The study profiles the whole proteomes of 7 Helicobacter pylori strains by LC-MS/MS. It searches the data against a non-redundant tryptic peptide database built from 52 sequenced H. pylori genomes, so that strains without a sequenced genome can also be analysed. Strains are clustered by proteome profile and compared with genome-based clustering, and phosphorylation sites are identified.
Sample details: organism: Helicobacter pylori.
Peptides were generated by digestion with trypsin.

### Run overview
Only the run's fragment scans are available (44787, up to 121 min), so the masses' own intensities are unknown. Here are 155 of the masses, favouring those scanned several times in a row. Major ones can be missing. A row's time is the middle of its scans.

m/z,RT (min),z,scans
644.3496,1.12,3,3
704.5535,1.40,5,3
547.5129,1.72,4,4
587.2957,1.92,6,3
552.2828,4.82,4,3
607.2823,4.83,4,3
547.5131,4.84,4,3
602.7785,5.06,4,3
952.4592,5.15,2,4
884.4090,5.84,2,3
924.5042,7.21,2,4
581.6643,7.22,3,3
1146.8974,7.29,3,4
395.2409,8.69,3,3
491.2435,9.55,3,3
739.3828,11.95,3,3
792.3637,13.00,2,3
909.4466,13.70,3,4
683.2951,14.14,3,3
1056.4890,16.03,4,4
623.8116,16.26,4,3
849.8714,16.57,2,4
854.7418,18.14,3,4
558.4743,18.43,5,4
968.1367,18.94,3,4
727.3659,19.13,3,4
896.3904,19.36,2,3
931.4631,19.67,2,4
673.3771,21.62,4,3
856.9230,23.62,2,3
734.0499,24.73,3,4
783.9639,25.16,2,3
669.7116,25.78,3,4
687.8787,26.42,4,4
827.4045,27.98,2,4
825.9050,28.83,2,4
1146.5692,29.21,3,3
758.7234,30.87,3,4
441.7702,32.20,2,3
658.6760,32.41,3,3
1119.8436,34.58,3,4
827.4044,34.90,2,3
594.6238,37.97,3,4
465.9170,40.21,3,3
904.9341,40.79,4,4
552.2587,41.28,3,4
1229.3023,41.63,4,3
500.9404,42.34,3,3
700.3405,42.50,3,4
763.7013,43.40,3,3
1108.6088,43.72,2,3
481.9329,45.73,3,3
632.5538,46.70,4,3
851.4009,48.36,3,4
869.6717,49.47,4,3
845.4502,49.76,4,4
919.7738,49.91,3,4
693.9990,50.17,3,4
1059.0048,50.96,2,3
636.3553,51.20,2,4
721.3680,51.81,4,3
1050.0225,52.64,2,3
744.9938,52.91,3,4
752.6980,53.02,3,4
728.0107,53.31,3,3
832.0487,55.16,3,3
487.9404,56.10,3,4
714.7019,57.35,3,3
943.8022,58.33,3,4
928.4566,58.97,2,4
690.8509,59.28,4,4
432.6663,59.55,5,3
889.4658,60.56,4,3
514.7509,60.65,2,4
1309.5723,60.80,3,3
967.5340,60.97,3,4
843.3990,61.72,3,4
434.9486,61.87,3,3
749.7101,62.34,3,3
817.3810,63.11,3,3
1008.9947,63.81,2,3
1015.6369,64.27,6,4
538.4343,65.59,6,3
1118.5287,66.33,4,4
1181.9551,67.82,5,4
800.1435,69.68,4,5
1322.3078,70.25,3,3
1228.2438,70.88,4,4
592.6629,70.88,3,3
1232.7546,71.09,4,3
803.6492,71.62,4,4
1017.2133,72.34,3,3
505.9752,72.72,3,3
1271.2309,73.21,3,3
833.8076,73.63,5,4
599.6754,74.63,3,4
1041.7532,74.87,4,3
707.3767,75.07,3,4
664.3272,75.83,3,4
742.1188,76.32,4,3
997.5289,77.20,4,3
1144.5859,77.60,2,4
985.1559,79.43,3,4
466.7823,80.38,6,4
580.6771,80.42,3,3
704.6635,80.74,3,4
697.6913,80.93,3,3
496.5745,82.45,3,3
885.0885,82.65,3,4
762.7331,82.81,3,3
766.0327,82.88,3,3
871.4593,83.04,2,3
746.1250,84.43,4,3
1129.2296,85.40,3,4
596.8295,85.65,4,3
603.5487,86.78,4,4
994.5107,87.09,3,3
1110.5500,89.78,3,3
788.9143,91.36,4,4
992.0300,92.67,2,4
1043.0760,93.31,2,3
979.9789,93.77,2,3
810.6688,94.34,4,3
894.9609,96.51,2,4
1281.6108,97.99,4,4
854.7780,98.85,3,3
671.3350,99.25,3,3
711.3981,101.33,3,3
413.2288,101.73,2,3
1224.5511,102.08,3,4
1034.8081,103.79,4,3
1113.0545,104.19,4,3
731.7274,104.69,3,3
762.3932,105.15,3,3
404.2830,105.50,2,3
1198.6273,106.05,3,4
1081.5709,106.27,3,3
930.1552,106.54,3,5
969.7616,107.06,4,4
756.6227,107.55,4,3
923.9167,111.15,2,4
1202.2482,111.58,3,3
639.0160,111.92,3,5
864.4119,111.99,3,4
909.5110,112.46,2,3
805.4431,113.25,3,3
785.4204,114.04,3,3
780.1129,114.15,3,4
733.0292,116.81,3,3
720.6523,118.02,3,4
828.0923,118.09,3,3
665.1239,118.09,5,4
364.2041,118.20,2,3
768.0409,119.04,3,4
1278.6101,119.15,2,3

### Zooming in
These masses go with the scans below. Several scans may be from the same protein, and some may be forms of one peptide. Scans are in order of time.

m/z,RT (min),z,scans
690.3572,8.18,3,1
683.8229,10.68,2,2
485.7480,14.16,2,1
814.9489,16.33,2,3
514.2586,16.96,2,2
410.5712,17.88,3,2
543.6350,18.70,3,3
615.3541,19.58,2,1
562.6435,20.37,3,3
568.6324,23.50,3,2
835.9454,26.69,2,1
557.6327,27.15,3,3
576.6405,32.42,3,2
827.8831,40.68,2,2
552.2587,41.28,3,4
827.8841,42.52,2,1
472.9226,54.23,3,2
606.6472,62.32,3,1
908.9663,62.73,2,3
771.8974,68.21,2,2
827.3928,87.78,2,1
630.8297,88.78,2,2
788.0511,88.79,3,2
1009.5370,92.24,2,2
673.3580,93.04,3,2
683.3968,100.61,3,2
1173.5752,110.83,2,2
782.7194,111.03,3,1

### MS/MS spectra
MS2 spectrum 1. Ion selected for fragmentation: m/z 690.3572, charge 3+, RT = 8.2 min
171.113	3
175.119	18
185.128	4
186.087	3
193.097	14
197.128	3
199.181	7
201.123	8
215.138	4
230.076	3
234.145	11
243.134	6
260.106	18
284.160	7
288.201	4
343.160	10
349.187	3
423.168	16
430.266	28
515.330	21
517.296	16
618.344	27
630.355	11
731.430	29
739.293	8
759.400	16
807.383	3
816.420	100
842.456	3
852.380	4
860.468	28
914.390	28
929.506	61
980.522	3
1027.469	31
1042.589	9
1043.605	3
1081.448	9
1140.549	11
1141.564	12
Fragment ions:
- int IG, 171.11
- y1, 175.12
- a1, 193.10
- int EL-CO, 215.14
- int DN, 230.08
- int EL, 243.13
- y2, 288.20
- int DNL, 343.16
- b2, 349.19
- y4, 515.33
- y5, 630.36
- y6, 759.40
- y7, 816.42
- b7, 914.39
- y8, 929.51
- b8, 1027.47
- y9, 1042.59
- b9, 1140.55
Putative IDs:
  (+57.02)-YKGEYSELIIGEDNLIR | 0.45
  YK(+57.02)GEYSELIIGEDNLIR | 0.15
The site of the modification is ambiguous.
Protein: Acyl-[acyl-carrier-protein]--UDP-N-acetylglucosamine O-acyltransferase (lpxA, O25927), if the peptide is right

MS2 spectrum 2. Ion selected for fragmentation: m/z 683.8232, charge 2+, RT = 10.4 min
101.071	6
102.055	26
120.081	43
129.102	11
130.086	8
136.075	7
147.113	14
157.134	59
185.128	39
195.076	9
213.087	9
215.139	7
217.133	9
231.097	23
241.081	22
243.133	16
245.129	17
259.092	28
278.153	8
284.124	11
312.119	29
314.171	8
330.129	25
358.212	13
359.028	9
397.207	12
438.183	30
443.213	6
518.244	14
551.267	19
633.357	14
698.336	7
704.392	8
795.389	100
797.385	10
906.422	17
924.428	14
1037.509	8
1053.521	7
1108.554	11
Fragment ions:
- a1, 102.06
- imm(F), 120.08
- y1-H2O, 129.10
- y1-NH3, 130.09
- y1, 147.11
- int AL-CO, 157.13
- int AL, 185.13
- int LE-CO, 215.14
- int PF-CO, 217.13
- a2, 231.10
- b2-H2O, 241.08
- int LE, 243.13
- int PF, 245.13
- b2, 259.09
- y2, 278.15
- b3-H2O, 312.12
- int EAL, 314.17
- b3, 330.13
- int PFL, 358.21
- y3, 438.18
- b4, 443.21
- int PFLC(+57.02), 518.24
- y4, 551.27
- y5, 698.34
- y6, 795.39
- y7-H2O, 906.42
- y7, 924.43
- y8, 1037.51
- y9, 1108.55
Putative IDs:
  EEALEPFLC(+57.02)MK | 0.99
Protein: Beta-ketoacyl-[acyl-carrier-protein] synthase III (fabH, A0AAX0RHX9)

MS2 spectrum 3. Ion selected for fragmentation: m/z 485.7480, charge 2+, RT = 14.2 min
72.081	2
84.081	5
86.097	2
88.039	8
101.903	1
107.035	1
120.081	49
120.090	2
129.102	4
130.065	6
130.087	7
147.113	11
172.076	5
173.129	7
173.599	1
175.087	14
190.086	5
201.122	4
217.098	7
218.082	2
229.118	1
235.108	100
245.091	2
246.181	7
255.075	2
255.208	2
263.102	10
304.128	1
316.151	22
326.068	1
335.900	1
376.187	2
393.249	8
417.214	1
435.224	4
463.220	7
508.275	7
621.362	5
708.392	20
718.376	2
Fragment ions:
- imm(V), 72.08
- imm(K-NH3), 84.08
- imm(L/I), 86.10
- a1, 88.04
- imm(F), 120.08
- y1-H2O, 129.10
- y1-NH3, 130.09
- y1, 147.11
- int SL-CO, 173.13
- int SL, 201.12
- int LD, 229.12
- a2, 235.11
- b2-H2O, 245.09
- y2, 246.18
- b2, 263.10
- int SLD, 316.15
- int LDF, 376.19
- y3, 393.25
- a4, 435.22
- b4, 463.22
- y4, 508.28
- y5, 621.36
- y6, 708.39
Putative IDs:
  DFSLDFVK | 0.99
Protein: Elongation factor Ts (tsf, A0AB37V111)

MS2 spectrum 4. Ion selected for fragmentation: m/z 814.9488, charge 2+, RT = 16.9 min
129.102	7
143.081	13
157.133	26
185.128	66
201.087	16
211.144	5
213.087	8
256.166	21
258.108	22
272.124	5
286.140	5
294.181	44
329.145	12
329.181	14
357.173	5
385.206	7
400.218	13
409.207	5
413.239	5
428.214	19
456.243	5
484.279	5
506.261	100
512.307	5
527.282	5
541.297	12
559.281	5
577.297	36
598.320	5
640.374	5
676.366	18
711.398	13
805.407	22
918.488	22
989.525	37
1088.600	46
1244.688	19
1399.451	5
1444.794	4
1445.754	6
Fragment ions:
- y1-H2O, 129.10
- int AA, 143.08
- a2, 157.13
- b2, 185.13
- int AE, 201.09
- int PD, 213.09
- b3, 256.17
- int AEG, 258.11
- int AAE, 272.12
- int EGV, 286.14
- y2, 294.18
- int AAEG, 329.15
- b4, 385.21
- y3, 409.21
- int VALE, 413.24
- y4, 506.26
- b6, 541.30
- y5-H2O, 559.28
- y5, 577.30
- b7, 640.37
- y6, 676.37
- b8, 711.40
- y7, 805.41
- y8, 918.49
- y9, 989.53
- y10, 1088.60
- y12, 1244.69
Putative IDs:
  IAAEGVVALEVAPDFK | 0.99
Protein: Elongation factor Ts (tsf, A0AB37V111)

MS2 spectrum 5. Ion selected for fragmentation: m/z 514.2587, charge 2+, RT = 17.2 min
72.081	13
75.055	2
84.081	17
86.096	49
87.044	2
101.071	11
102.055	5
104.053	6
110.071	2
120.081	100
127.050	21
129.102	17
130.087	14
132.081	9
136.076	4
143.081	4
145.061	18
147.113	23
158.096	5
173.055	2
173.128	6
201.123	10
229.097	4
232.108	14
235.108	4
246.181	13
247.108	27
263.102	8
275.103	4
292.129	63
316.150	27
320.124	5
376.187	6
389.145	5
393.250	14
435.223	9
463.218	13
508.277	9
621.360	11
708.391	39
Relative to scan 3, this peptide measures about 57.02 Da heavier. Shared peaks include scan 3's y1, y2, y3, y4, y5 and y6. Moved by the same mass: that scan's b2 to 320.12.
Fragment ions:
- imm(V), 72.08
- imm(K-NH3), 84.08
- imm(L/I), 86.10
- imm(F), 120.08
- y1-H2O, 129.10
- y1-NH3, 130.09
- a1, 145.06
- y1, 147.11
- b1, 173.06
- int SL-CO, 173.13
- int SL, 201.12
- int FS, 235.11
- y2, 246.18
- int DF, 263.10
- a2, 292.13
- int SLD, 316.15
- b2, 320.12
- int LDF, 376.19
- b3-H2O, 389.15
- y3, 393.25
- int FSLD, 463.22
- y4, 508.28
- y5, 621.36
- y6, 708.39
Putative IDs:
  (+57.02)-DFSLDFVK | 0.80
  D(+57.02)FSLDFVK | 0.10
The site of the modification is ambiguous.
Protein: Elongation factor Ts (tsf, A0AB37V111)

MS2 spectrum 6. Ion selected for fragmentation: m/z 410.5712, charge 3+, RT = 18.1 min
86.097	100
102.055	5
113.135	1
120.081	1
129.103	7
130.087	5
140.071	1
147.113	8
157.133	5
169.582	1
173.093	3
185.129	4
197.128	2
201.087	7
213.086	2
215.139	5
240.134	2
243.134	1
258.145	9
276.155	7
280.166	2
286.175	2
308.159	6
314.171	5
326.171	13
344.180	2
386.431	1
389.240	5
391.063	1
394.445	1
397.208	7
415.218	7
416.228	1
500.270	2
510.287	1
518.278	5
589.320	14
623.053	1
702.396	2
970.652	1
Fragment ions:
- imm(L/I), 86.10
- a1, 102.06
- y1-H2O, 129.10
- y1-NH3, 130.09
- y1, 147.11
- int LA-CO, 157.13
- int AE-CO, 173.09
- int LA, 185.13
- int TL-H2O, 197.13
- int AE, 201.09
- b2-H2O, 213.09
- int TL, 215.14
- int EI, 243.13
- y2-H2O, 258.15
- y2, 276.16
- int TLA, 286.18
- int IAE, 314.17
- b3-H2O, 326.17
- b3, 344.18
- y3, 389.24
- b4-H2O, 397.21
- b4, 415.22
- y4-H2O, 500.27
- b5-H2O, 510.29
- y4, 518.28
- y5, 589.32
- y6, 702.40
Putative IDs:
  ETLALIAEIEK | 0.99
Protein: Elongation factor Ts (tsf, A0AB37V111)

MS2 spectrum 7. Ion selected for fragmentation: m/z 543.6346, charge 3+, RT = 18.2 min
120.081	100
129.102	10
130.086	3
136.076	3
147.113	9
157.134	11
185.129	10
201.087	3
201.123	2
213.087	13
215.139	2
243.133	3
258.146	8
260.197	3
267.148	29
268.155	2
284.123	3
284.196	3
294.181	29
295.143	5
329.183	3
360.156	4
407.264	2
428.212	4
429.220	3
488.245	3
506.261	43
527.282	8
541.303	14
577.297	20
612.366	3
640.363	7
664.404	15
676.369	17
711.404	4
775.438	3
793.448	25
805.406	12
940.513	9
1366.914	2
Same neutral mass as scan 4, at another charge. Shared peaks include that scan's b6, b7, b8, y2, y4, y5, y6 and y7.
Fragment ions:
- imm(F), 120.08
- y1-H2O, 129.10
- y1-NH3, 130.09
- y1, 147.11
- a2, 157.13
- b2, 185.13
- int AE, 201.09
- int PD, 213.09
- int LE-CO, 215.14
- int LE, 243.13
- int APD, 284.12
- int VAL, 284.20
- y2, 294.18
- int PDF, 360.16
- y4-H2O, 488.25
- y4, 506.26
- b6, 541.30
- y5, 577.30
- b7, 640.36
- y6, 676.37
- b8, 711.40
- y7, 805.41
Putative IDs:
  IAAEGVVALEVAPDFK | 0.99
Protein: Elongation factor Ts (tsf, A0AB37V111)

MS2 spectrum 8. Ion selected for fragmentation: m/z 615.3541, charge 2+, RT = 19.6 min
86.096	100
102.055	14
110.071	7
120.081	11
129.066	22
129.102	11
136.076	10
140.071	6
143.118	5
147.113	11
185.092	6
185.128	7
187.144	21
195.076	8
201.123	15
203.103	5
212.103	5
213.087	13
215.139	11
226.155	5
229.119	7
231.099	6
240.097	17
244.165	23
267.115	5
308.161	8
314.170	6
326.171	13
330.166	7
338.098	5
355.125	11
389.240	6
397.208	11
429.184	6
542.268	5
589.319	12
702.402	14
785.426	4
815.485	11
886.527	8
The same neutral mass as scan 6, in a different charge state. The peaks in common include scan 6's y1, y3, y5 and y6.
Fragment ions:
- imm(L/I), 86.10
- a1, 102.06
- y1-H2O, 129.10
- y1, 147.11
- int LA, 185.13
- int TL-CO, 187.14
- a2, 203.10
- b2-H2O, 213.09
- int TL, 215.14
- b2, 231.10
- int IAE, 314.17
- b3-H2O, 326.17
- y3, 389.24
- b4-H2O, 397.21
- y5, 589.32
- y6, 702.40
- y7, 815.49
- y8, 886.53
Putative IDs:
  ETLALIAEIEK | 0.99
Protein: Elongation factor Ts (tsf, A0AB37V111)

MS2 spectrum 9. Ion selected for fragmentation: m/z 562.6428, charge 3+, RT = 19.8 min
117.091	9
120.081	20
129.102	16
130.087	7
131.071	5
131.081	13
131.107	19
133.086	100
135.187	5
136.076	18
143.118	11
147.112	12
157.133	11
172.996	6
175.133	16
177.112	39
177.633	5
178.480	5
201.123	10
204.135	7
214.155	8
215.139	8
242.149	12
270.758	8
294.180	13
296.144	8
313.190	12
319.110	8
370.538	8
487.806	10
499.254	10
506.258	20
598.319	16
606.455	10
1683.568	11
Fragment ions:
- imm(F), 120.08
- y1-H2O, 129.10
- y1-NH3, 130.09
- a1, 143.12
- y1, 147.11
- a2, 214.16
- b2, 242.15
- y2, 294.18
- b3, 313.19
- b5, 499.25
- y4, 506.26
- b6, 598.32
Putative IDs:
  (+57.02)-IAAEGVVALEVAPDFK | 0.40
Protein: Elongation factor Ts (tsf, A0AB37V111), if the peptide is right

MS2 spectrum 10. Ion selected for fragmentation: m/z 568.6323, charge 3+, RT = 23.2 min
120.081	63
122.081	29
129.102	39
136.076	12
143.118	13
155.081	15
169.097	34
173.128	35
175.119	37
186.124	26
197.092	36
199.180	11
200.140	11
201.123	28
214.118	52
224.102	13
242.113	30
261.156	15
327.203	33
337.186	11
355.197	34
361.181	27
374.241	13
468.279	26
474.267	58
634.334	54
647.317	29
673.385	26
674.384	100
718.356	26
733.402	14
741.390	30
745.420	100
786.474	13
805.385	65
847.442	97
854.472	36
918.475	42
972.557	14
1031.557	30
Fragment ions: no ion series assigned
Putative IDs: none found
Several fragments fit a peptide of similar m/z: SRFGSVVNIASIIGER/3 at m/z 568.99, with y1 175.12, y3 361.18, y4 474.27, b6 634.33, y6 674.38, b7 733.40, y7 745.42, b8 847.44, b10 1031.56

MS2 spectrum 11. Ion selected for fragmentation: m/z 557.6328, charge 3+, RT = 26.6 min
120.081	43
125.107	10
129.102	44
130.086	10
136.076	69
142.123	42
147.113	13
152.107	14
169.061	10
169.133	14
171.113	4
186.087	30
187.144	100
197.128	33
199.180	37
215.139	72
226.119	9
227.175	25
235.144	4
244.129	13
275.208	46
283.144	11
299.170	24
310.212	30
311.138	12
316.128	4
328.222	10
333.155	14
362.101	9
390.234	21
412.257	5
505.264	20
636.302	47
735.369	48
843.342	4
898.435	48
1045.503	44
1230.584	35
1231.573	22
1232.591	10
Fragment ions:
- imm(F), 120.08
- y1-H2O, 129.10
- y1-NH3, 130.09
- imm(Y), 136.08
- y1, 147.11
- int LG, 171.11
- int GQ, 186.09
- a2, 187.14
- b2-H2O, 197.13
- int LL-CO, 199.18
- b2, 215.14
- int LL, 227.18
- y4-H2O++, 244.13
- y2, 275.21
- int FY-CO, 283.14
- int LGQ, 299.17
- b3-H2O, 310.21
- int FY, 311.14
- b3, 328.22
- int GQF, 333.16
- int MDD, 362.10
- y3, 390.23
- int LLGQ, 412.26
- y4, 505.26
- y5, 636.30
- y6, 735.37
- y7, 898.44
- y8, 1045.50
- y10, 1230.58
Putative IDs:
  LTLLGQFYVMDDKK | 0.99
Protein: Elongation factor Ts (tsf, A0AB37V111)

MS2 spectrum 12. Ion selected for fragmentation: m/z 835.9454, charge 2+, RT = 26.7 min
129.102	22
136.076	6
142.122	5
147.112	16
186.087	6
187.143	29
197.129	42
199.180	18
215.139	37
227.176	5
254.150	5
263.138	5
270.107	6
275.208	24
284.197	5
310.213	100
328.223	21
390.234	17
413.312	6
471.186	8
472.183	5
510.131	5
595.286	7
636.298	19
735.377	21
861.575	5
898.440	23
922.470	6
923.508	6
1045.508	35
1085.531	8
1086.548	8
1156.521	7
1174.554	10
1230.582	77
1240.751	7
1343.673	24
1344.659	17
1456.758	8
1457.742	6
Same neutral mass as scan 11, at another charge and at about the same time. The peaks in common include that scan's y1, y2, y3, y5, y6, y7, y8 and y10.
Fragment ions:
- y1-H2O, 129.10
- imm(Y), 136.08
- y1, 147.11
- int GQ, 186.09
- a2, 187.14
- b2-H2O, 197.13
- int LL-CO, 199.18
- b2, 215.14
- int LL, 227.18
- int YV, 263.14
- y2, 275.21
- int LLG, 284.20
- b3-H2O, 310.21
- b3, 328.22
- y3, 390.23
- y5, 636.30
- y6, 735.38
- y7, 898.44
- y8, 1045.51
- y9-NH3, 1156.52
- y10, 1230.58
- y11, 1343.67
- y12, 1456.76
Putative IDs:
  LTLLGQFYVMDDKK | 0.99
Protein: Elongation factor Ts (tsf, A0AB37V111)

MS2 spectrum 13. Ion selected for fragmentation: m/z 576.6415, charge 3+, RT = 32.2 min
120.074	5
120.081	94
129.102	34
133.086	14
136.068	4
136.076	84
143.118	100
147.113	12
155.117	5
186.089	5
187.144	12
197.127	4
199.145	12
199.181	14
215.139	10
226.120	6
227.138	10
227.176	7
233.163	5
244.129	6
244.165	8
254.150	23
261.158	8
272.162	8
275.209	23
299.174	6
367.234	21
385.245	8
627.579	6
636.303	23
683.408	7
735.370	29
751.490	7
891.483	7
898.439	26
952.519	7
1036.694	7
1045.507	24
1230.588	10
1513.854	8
Against scan 11, this peptide measures about 57.03 Da heavier. Shared peaks include scan 11's y1, y2, y5, y6, y7, y8 and y10. Shifted by that mass: scan 11's b2 to 272.16, b3 to 385.25.
Fragment ions:
- imm(F), 120.08
- y1-H2O, 129.10
- imm(Y), 136.08
- a1, 143.12
- y1, 147.11
- int GQ, 186.09
- int TL-CO, 187.14
- int TL-H2O, 197.13
- int LL-CO, 199.18
- int TL, 215.14
- int LL, 227.18
- y4-H2O++, 244.13
- a2, 244.17
- b2-H2O, 254.15
- b2, 272.16
- y2, 275.21
- int LGQ, 299.17
- b3-H2O, 367.23
- b3, 385.25
- y5, 636.30
- b6, 683.41
- y6, 735.37
- y7, 898.44
- y8, 1045.51
- y10, 1230.59
Putative IDs:
  (+57.02)-LTLLGQFYVMDDKK | 0.70
Protein: Elongation factor Ts (tsf, A0AB37V111), if the peptide is right

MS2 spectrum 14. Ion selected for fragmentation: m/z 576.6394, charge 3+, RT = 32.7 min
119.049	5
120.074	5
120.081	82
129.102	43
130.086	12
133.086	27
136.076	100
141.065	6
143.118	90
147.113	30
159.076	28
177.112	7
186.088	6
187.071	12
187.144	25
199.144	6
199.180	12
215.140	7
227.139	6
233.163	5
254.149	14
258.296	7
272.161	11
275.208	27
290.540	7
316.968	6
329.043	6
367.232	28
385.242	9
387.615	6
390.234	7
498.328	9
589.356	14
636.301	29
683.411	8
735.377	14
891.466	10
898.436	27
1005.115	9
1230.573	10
Compared with scan 11, the neutral mass is about 57.02 Da heavier. Shared peaks include that scan's y1, y2, y3, y5, y6, y7 and y10. Moved by the same mass: that scan's b2 to 272.16, b3 to 385.24.
Fragment ions:
- imm(F), 120.08
- y1-H2O, 129.10
- y1-NH3, 130.09
- imm(Y), 136.08
- a1, 143.12
- y1, 147.11
- int GQ, 186.09
- int TL-CO, 187.14
- int TL, 215.14
- b2-H2O, 254.15
- b2, 272.16
- y2, 275.21
- b3-H2O, 367.23
- b3, 385.24
- y3, 390.23
- b4, 498.33
- y5, 636.30
- b6, 683.41
- y6, 735.38
- y7, 898.44
- y10, 1230.57
Putative IDs:
  (+57.02)-LTLLGQFYVMDDKK | 0.75
Protein: Elongation factor Ts (tsf, A0AB37V111), if the peptide is right

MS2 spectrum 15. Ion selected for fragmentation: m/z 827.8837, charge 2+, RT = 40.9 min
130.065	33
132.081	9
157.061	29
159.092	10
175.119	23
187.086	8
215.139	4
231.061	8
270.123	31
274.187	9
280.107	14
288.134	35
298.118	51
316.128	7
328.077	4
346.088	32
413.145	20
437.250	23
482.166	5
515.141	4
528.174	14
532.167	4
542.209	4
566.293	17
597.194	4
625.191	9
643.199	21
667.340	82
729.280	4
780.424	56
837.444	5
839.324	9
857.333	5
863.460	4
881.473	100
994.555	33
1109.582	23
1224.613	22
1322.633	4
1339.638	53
Fragment ions:
- imm(W), 159.09
- y1, 175.12
- int LT, 215.14
- int DD, 231.06
- y2, 274.19
- a2, 288.13
- b2-H2O, 298.12
- b2, 316.13
- int DDD, 346.09
- b3-H2O, 413.15
- y3, 437.25
- b4-H2O, 528.17
- int WDDD, 532.17
- y4, 566.29
- b5-H2O, 643.20
- y5, 667.34
- y6, 780.42
- b7-H2O, 857.33
- y7-H2O, 863.46
- y7, 881.47
- y8, 994.56
- y9, 1109.58
- y10, 1224.61
- y11, 1339.64
Putative IDs:
  EWDDDLTITEYVR | 0.99
Protein: a variant or close relative of Elongation factor Ts (tsf, A0AB37V111)

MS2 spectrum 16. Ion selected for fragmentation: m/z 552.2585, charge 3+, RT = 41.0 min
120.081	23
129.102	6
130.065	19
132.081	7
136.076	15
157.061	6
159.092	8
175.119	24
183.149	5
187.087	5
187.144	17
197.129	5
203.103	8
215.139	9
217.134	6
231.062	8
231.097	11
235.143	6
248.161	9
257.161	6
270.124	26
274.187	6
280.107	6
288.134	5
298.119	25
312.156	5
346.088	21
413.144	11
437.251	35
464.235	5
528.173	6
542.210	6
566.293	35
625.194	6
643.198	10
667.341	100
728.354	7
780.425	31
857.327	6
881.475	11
The same neutral mass as scan 15, at another charge and at about the same time. The peaks in common include scan 15's y1, y2, y3, y4, y5, y6 and y7.
Fragment ions:
- imm(Y), 136.08
- imm(W), 159.09
- y1, 175.12
- int LT-CO, 187.14
- int LT-H2O, 197.13
- int TE-CO, 203.10
- int LT, 215.14
- int DD, 231.06
- int TE, 231.10
- y2-NH3, 257.16
- y2, 274.19
- a2, 288.13
- b2-H2O, 298.12
- int DDD, 346.09
- b3-H2O, 413.14
- y3, 437.25
- b4-H2O, 528.17
- y4, 566.29
- b5-H2O, 643.20
- y5, 667.34
- y6, 780.43
- b7-H2O, 857.33
- y7, 881.48
Putative IDs:
  EWDDDLTITEYVR | 0.99
Protein: a variant or close relative of Elongation factor Ts (tsf, A0AB37V111)

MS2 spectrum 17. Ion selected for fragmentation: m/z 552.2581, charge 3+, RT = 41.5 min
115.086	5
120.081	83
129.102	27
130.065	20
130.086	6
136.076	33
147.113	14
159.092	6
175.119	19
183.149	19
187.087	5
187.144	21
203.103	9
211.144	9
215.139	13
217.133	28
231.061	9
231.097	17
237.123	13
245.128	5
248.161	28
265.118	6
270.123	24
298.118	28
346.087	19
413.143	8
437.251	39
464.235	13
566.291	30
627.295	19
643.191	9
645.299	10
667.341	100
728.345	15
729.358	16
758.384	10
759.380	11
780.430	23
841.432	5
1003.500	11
Same neutral mass as scan 15, at another charge. The peaks in common include scan 15's y1, y3, y4, y5 and y6.
Fragment ions:
- imm(Y), 136.08
- imm(W), 159.09
- y1, 175.12
- b2-H2O, 298.12
- int DDD, 346.09
- b3-H2O, 413.14
- y3, 437.25
- y4, 566.29
- y5, 667.34
- y6, 780.43
Putative IDs:
  EWDDDLTITEYVR | 0.90
Protein: a variant or close relative of Elongation factor Ts (tsf, A0AB37V111)

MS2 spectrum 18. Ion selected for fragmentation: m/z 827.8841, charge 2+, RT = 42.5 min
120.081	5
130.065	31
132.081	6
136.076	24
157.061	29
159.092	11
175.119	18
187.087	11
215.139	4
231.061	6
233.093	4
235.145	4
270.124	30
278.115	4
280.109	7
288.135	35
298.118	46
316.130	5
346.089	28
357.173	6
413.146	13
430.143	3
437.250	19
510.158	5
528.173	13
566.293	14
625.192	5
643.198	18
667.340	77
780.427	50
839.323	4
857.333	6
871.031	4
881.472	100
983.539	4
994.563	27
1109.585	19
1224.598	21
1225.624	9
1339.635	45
The same neutral mass as scan 16, in a different charge state, but 2 min later. The peaks in common include scan 16's y1, y3, y4, y5, y6 and y7.
Fragment ions:
- imm(Y), 136.08
- imm(W), 159.09
- y1, 175.12
- int LT, 215.14
- int DD, 231.06
- a2, 288.14
- b2-H2O, 298.12
- b2, 316.13
- int DDD, 346.09
- b3-H2O, 413.15
- y3, 437.25
- b4-H2O, 528.17
- y4, 566.29
- b5-H2O, 643.20
- y5, 667.34
- y6, 780.43
- b7-H2O, 857.33
- y7, 881.47
- y8, 994.56
- y9, 1109.59
- y11, 1339.64
Putative IDs:
  EWDDDLTITEYVR | 0.99
Protein: a variant or close relative of Elongation factor Ts (tsf, A0AB37V111)

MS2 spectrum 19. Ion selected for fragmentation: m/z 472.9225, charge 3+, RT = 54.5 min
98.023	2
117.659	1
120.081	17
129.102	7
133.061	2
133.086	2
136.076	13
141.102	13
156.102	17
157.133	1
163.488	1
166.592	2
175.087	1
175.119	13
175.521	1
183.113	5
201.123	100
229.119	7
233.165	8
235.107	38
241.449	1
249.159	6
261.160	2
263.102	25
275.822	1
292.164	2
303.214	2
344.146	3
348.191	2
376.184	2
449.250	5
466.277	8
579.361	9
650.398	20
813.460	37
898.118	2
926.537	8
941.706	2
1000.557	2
Fragment ions:
- imm(F), 120.08
- imm(Y), 136.08
- y1, 175.12
- a2, 201.12
- b2, 229.12
- int FI-CO, 233.17
- int YA, 235.11
- int FI, 261.16
- int DF, 263.10
- int YK, 292.16
- y2, 303.21
- b3, 344.15
- int IYA, 348.19
- int IDF, 376.18
- y3-NH3, 449.25
- y3, 466.28
- y4, 579.36
- y5, 650.40
- y6, 813.46
- y7, 926.54
Putative IDs:
  DIDFIYALYKR | 0.99
Protein: Acyl-[acyl-carrier-protein]--UDP-N-acetylglucosamine O-acyltransferase (lpxA, O25927)

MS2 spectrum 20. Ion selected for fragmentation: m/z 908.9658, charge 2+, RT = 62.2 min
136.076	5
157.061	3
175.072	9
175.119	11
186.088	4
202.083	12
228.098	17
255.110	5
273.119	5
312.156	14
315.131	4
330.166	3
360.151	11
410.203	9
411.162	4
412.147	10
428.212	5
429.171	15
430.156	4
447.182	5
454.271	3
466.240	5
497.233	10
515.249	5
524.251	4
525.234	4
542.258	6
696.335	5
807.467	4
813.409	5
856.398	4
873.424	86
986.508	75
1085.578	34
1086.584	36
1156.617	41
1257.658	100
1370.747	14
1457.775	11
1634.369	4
Fragment ions:
- imm(Y), 136.08
- b2-H2O, 157.06
- b2, 175.07
- y1, 175.12
- int AN, 186.09
- int NS, 202.08
- b3-H2O, 228.10
- int SAN-H2O, 255.11
- int SAN, 273.12
- b4, 360.15
- b5-H2O, 429.17
- b5-NH3, 430.16
- b5, 447.18
- y4, 466.24
- b6-H2O, 542.26
- b9-H2O, 813.41
- y7-NH3, 856.40
- y7, 873.42
- y8, 986.51
- y9, 1085.58
- y9 13C, 1086.58
- y10, 1156.62
- y11, 1257.66
- y12, 1370.75
- y13, 1457.78
Putative IDs:
  SSANSITAVLPYFGYAR | 0.99
Protein: Ribose-phosphate pyrophosphokinase (prs, Q9ZLA1)

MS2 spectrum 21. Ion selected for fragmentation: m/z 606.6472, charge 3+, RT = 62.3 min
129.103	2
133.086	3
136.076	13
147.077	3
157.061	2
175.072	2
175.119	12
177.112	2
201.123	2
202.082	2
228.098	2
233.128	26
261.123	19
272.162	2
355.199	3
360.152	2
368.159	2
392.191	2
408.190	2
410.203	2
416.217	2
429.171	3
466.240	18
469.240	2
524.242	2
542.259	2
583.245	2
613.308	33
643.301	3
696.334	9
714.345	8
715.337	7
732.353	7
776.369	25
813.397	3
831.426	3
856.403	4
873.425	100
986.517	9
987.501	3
Fragment ions:
- imm(Y), 136.08
- a2, 147.08
- b2-H2O, 157.06
- b2, 175.07
- y1, 175.12
- int SI, 201.12
- int NS, 202.08
- b3-H2O, 228.10
- int PY-CO, 233.13
- int PY, 261.12
- int TAV, 272.16
- b4, 360.15
- int YFG, 368.16
- y3-NH3, 392.19
- int PYF, 408.19
- int NSIT, 416.22
- b5-H2O, 429.17
- y4, 466.24
- b6-H2O, 542.26
- y5, 613.31
- b7-H2O, 643.30
- b8-H2O, 714.35
- b8-NH3, 715.34
- b8, 732.35
- y6, 776.37
- b9-H2O, 813.40
- b9, 831.43
- y7-NH3, 856.40
- y7, 873.43
- y8, 986.52
Putative IDs:
  SSANSITAVLPYFGYAR at M+1 | 0.99
Protein: Ribose-phosphate pyrophosphokinase (prs, Q9ZLA1)

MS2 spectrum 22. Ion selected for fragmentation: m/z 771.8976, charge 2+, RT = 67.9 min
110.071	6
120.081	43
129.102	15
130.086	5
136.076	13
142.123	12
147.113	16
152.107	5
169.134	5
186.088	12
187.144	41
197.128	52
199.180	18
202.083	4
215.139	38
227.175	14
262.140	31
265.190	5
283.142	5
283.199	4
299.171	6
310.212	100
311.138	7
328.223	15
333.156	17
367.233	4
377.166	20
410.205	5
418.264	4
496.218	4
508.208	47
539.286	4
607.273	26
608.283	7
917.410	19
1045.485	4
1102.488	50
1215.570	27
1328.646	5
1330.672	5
Relative to scan 12, the neutral mass is about 128.10 Da lighter. Recurring here: that scan's b2, b3 and y1. Moved by the same mass: that scan's y3 to 262.14 (y2 here), y5 to 508.21 (y4 here), y6 to 607.27 (y5 here), y8 to 917.41 (y7 here), y10 to 1102.49 (y9 here).
Fragment ions:
- imm(F), 120.08
- y1-H2O, 129.10
- y1-NH3, 130.09
- imm(Y), 136.08
- y1, 147.11
- int GQ, 186.09
- a2, 187.14
- b2-H2O, 197.13
- int LL-CO, 199.18
- b2, 215.14
- int LL, 227.18
- y2, 262.14
- int FY-CO, 283.14
- int LGQ, 299.17
- b3-H2O, 310.21
- int FY, 311.14
- b3, 328.22
- int GQF, 333.16
- y3, 377.17
- int FYV, 410.21
- int GQFY, 496.22
- y4, 508.21
- y5, 607.27
- y10++, 608.28
- y7, 917.41
- y9, 1102.49
- y10, 1215.57
- y11, 1328.65
Putative IDs:
  LTLLGQFYVMDDK | 0.99
Protein: Elongation factor Ts (tsf, A0AB37V111)

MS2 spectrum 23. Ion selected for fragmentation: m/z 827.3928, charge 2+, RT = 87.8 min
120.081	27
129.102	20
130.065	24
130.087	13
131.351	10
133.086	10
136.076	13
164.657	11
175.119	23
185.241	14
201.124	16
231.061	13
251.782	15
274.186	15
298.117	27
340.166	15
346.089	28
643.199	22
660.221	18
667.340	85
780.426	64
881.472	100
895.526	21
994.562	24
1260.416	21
Fragment ions:
- imm(Y), 136.08
- y1, 175.12
- int DD, 231.06
- y2, 274.19
- b2-H2O, 298.12
- b5-NH3, 643.20
- b5, 660.22
- y5, 667.34
- y6, 780.43
- y7, 881.47
- y8, 994.56
Putative IDs:
  EWNDDLTITEYVR | 0.99
Protein: a variant or close relative of Elongation factor Ts (tsf, A0AB37V111)

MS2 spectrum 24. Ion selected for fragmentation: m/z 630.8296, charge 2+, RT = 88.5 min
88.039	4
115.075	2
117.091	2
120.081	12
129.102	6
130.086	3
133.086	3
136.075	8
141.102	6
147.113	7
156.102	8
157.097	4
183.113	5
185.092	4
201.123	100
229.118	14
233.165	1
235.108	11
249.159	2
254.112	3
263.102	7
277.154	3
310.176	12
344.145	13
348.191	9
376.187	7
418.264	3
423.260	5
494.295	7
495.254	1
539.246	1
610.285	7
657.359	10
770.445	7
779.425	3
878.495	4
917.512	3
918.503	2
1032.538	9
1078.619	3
Against scan 19, this peptide measures about 156.10 Da lighter. The peaks in common include that scan's b2 and b3. Shifted by that mass: that scan's y2 to 147.11 (y1 here), y3 to 310.18 (y2 here), y4 to 423.26 (y3 here), y5 to 494.30 (y4 here), y6 to 657.36 (y5 here).
Fragment ions:
- a1, 88.04
- imm(F), 120.08
- y1-H2O, 129.10
- y1-NH3, 130.09
- imm(Y), 136.08
- y1, 147.11
- a2, 201.12
- b2, 229.12
- int YA, 235.11
- int IY-CO, 249.16
- int DF, 263.10
- int IY, 277.15
- y2, 310.18
- b3, 344.15
- int IYA, 348.19
- int IDF, 376.19
- y3, 423.26
- y4, 494.30
- int DFIY, 539.25
- y5, 657.36
- y6, 770.45
- y7, 917.51
- y8, 1032.54
Putative IDs:
  DIDFIYALYK | 0.99
Protein: Acyl-[acyl-carrier-protein]--UDP-N-acetylglucosamine O-acyltransferase (lpxA, O25927)

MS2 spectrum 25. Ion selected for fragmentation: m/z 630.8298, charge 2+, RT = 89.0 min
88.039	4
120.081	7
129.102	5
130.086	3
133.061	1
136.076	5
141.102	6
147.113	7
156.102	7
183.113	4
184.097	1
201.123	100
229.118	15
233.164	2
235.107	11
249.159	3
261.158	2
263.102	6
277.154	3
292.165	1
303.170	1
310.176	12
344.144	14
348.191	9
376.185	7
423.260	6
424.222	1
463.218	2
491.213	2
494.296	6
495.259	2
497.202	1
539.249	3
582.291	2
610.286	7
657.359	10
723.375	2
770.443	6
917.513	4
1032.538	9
The same precursor as scan 24. Shared peaks include scan 24's y1, y2, y3, y4, y5, y6, y7 and y8.
Fragment ions:
- a1, 88.04
- imm(F), 120.08
- y1-H2O, 129.10
- y1-NH3, 130.09
- imm(Y), 136.08
- y1, 147.11
- a2, 201.12
- b2, 229.12
- int FI-CO, 233.16
- int YA, 235.11
- int IY-CO, 249.16
- int FI, 261.16
- int DF, 263.10
- int IY, 277.15
- y2-H2O, 292.17
- y2, 310.18
- b3, 344.14
- int IYA, 348.19
- int IDF, 376.19
- y3, 423.26
- int FIY, 424.22
- a4, 463.22
- b4, 491.21
- y4, 494.30
- int FIYA, 495.26
- int DFIY, 539.25
- y5, 657.36
- y6, 770.44
- y7, 917.51
- y8, 1032.54
Putative IDs:
  DIDFIYALYK | 0.99
Protein: Acyl-[acyl-carrier-protein]--UDP-N-acetylglucosamine O-acyltransferase (lpxA, O25927)

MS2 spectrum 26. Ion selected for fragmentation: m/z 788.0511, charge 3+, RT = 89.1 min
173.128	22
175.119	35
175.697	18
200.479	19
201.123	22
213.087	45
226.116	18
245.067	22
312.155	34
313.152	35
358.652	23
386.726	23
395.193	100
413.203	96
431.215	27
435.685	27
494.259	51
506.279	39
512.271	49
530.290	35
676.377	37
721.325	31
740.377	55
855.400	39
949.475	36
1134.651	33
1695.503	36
Fragment ions:
- int TV-CO, 173.13
- y1, 175.12
- int TV, 201.12
- b2-H2O, 213.09
- b3-H2O, 312.16
- int PGAS, 313.15
- b4-H2O, 413.20
- b4, 431.22
- y4, 506.28
- b5-H2O, 512.27
- b5, 530.29
- y6-CH4SO, 676.38
- y6, 740.38
- y7, 855.40
- y9-CH4SO, 949.48
Putative IDs:
  ETVTVVPGASFFNSADSFAM(+15.99)IR | 0.90
Protein: Succinyl-CoA:3-ketoacid coenzyme A transferase subunit B (F7218_07415, A0A7K1P2N7)

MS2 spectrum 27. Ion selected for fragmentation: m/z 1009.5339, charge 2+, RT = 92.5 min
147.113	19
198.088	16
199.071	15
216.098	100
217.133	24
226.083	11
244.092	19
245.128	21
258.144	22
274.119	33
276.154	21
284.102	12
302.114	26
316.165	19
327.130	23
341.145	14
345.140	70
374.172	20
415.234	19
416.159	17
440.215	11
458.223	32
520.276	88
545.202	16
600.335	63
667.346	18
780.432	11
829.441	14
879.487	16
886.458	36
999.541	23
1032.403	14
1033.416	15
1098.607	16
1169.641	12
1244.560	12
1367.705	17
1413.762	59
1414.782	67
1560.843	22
Fragment ions:
- y1, 147.11
- b2-H2O, 198.09
- b2-NH3, 199.07
- b2, 216.10
- int FP-CO, 217.13
- int QD, 244.09
- int FP, 245.13
- int PFA, 316.17
- b3-H2O, 327.13
- int PQD, 341.15
- b3, 345.14
- int PFAV, 415.23
- b4-H2O, 440.22
- b4, 458.22
- y5, 600.34
- y7, 829.44
- y8, 886.46
- y9, 999.54
- y10, 1098.61
- y11, 1169.64
- y13, 1413.76
- y14, 1560.84
Putative IDs:
  NTEIFPFAVLGTQPQDLK | 0.99
Protein: Acyl-[acyl-carrier-protein]--UDP-N-acetylglucosamine O-acyltransferase (lpxA, O25927)

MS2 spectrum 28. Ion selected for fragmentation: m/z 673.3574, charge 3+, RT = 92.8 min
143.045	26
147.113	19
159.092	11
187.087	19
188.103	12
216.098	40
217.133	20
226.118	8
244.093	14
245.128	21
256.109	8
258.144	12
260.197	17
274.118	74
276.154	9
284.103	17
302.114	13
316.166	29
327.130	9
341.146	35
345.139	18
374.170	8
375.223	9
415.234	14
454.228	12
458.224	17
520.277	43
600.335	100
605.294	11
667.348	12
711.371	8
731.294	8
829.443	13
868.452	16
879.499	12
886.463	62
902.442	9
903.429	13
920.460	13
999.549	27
The same neutral mass as scan 27, in a different charge state and at about the same time. Recurring here: that scan's b2, b3, b4, y1, y5, y7, y8 and y9.
Fragment ions:
- y1, 147.11
- a2, 188.10
- b2, 216.10
- int FP-CO, 217.13
- int QP, 226.12
- int QD, 244.09
- int FP, 245.13
- y2, 260.20
- int PFA, 316.17
- b3-H2O, 327.13
- int PQD, 341.15
- b3, 345.14
- y3, 375.22
- int PFAV, 415.23
- int PQDL, 454.23
- b4, 458.22
- y5, 600.34
- b5, 605.29
- precursor-H2O+++, 667.35
- y6-NH3, 711.37
- y7, 829.44
- y8-H2O, 868.45
- y8, 886.46
- b8-H2O, 902.44
- b8-NH3, 903.43
- b8, 920.46
- y9, 999.55
Putative IDs:
  NTEIFPFAVLGTQPQDLK | 0.99
Protein: Acyl-[acyl-carrier-protein]--UDP-N-acetylglucosamine O-acyltransferase (lpxA, O25927)

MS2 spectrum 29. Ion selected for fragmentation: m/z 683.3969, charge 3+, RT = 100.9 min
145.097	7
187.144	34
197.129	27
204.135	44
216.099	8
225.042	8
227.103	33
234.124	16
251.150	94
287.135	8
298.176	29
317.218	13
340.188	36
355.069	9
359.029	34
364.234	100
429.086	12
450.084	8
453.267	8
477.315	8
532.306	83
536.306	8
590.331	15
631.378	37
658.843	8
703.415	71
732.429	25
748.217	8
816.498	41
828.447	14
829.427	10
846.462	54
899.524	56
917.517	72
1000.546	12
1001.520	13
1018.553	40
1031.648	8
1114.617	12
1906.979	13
Fragment ions:
- y2, 204.14
- int NT, 216.10
- int PE, 227.10
- b2, 251.15
- int TAN, 287.14
- y3, 317.22
- int LPE, 340.19
- b3, 364.23
- y6, 532.31
- b5, 590.33
- y7, 631.38
- b6, 703.42
- y8, 732.43
- b7, 816.50
- y9, 846.46
- y18++, 899.52
- y11-H2O, 1000.55
- y11-NH3, 1001.52
- y11, 1018.55
- y12-NH3, 1114.62
Putative IDs:
  LHLPEILTLTANTVGGTLGK | 0.99
Protein: L-lactate permease (HK440_01605, A0AAE7ARE4)

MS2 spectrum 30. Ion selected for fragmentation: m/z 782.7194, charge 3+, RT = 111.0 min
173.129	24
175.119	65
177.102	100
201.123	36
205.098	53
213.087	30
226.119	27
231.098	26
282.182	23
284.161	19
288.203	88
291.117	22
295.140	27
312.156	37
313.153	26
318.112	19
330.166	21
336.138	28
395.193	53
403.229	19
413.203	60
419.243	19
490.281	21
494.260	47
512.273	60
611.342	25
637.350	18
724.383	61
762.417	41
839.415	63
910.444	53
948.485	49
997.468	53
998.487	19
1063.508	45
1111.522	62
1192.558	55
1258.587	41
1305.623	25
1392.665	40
Against scan 26, the neutral mass is about 16.00 Da lighter. The peaks in common include scan 26's y1. Shifted by that mass: scan 26's y4 to 490.28, y6 to 724.38, y7 to 839.42.
Fragment ions:
- int TV-CO, 173.13
- y1, 175.12
- int TV, 201.12
- b2-H2O, 213.09
- int PGA, 226.12
- b2, 231.10
- y2, 288.20
- b3-H2O, 312.16
- int PGAS, 313.15
- b3, 330.17
- b4-H2O, 413.20
- y3, 419.24
- y4, 490.28
- b5-H2O, 512.27
- b6-H2O, 611.34
- y5, 637.35
- y6, 724.38
- y7, 839.42
- y8, 910.44
- y9, 997.47
- y10, 1111.52
- y11, 1258.59
Putative IDs:
  ETVTVVPGASFFNSADSFAMIR | 0.99
Protein: Succinyl-CoA:3-ketoacid coenzyme A transferase subunit B (F7218_07415, A0A7K1P2N7)

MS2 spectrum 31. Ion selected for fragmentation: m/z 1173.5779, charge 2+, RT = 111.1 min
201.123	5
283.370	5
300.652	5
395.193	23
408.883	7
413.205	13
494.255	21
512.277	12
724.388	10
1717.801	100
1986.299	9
Fragment ions:
- int TV, 201.12
- b4-H2O, 413.21
- b5-H2O, 512.28
- y6, 724.39
- y16, 1717.80
Putative IDs:
  ETVTVVPGASFFNSADSFAMIR | 0.60
Protein: Succinyl-CoA:3-ketoacid coenzyme A transferase subunit B (F7218_07415, A0A7K1P2N7), if the peptide is right

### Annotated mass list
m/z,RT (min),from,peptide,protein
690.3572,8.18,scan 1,(+57.02)-YKGEYSELIIGEDNLIR (only a guess),"lpxA, if the peptide is right"
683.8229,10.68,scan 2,EEALEPFLC(+57.02)MK,fabH
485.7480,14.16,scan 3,DFSLDFVK,tsf
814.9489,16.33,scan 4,IAAEGVVALEVAPDFK,tsf
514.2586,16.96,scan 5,(+57.02)-DFSLDFVK (site uncertain),tsf
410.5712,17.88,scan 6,ETLALIAEIEK,tsf
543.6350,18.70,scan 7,IAAEGVVALEVAPDFK,tsf
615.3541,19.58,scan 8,ETLALIAEIEK,tsf
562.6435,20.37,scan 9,(+57.02)-IAAEGVVALEVAPDFK (only a guess),"tsf, if the peptide is right"
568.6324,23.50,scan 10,unknown,-
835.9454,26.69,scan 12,LTLLGQFYVMDDKK,tsf
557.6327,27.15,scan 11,LTLLGQFYVMDDKK,tsf
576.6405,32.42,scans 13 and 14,(+57.02)-LTLLGQFYVMDDKK (uncertain),"tsf, if the peptide is right"
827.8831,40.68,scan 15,EWDDDLTITEYVR,a variant or close relative of tsf
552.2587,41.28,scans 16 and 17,EWDDDLTITEYVR,a variant or close relative of tsf
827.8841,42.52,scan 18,EWDDDLTITEYVR,a variant or close relative of tsf
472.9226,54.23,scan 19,DIDFIYALYKR,lpxA
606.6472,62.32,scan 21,SSANSITAVLPYFGYAR at M+1,prs
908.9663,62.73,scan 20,SSANSITAVLPYFGYAR,prs
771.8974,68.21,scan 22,LTLLGQFYVMDDK,tsf
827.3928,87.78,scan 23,EWNDDLTITEYVR,a variant or close relative of tsf
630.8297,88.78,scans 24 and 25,DIDFIYALYK,lpxA
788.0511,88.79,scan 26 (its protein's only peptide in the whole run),ETVTVVPGASFFNSADSFAM(+15.99)IR,Succinyl-CoA:3-ketoacid coenzyme A transferase subunit B (A0A7K1P2N7) (rests on one peptide)
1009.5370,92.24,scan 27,NTEIFPFAVLGTQPQDLK,lpxA
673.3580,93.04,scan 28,NTEIFPFAVLGTQPQDLK,lpxA
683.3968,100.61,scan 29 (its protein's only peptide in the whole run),LHLPEILTLTANTVGGTLGK,L-lactate permease (A0AAE7ARE4) (rests on one peptide)
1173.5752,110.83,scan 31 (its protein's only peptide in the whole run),ETVTVVPGASFFNSADSFAMIR (uncertain),"Succinyl-CoA:3-ketoacid coenzyme A transferase subunit B (A0A7K1P2N7), if the peptide is right (rests on one peptide)"
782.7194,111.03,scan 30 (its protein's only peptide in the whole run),ETVTVVPGASFFNSADSFAMIR,Succinyl-CoA:3-ketoacid coenzyme A transferase subunit B (A0A7K1P2N7) (rests on one peptide)

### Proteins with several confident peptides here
- Scans 3, 4, 5, 6, 7, 8, 11, 12, 15, 16, 17, 18, 22 and 23: 7 peptides of Elongation factor Ts (tsf, A0AB37V111) or of its close relatives. Scans 9, 13 and 14 may belong here too.
- Scans 19, 24, 25, 27 and 28: 3 peptides of Acyl-[acyl-carrier-protein]--UDP-N-acetylglucosamine O-acyltransferase (lpxA, O25927). These scans cover residues 55-72 and 206-216 of its 270 residues. Scan 1 may belong here too.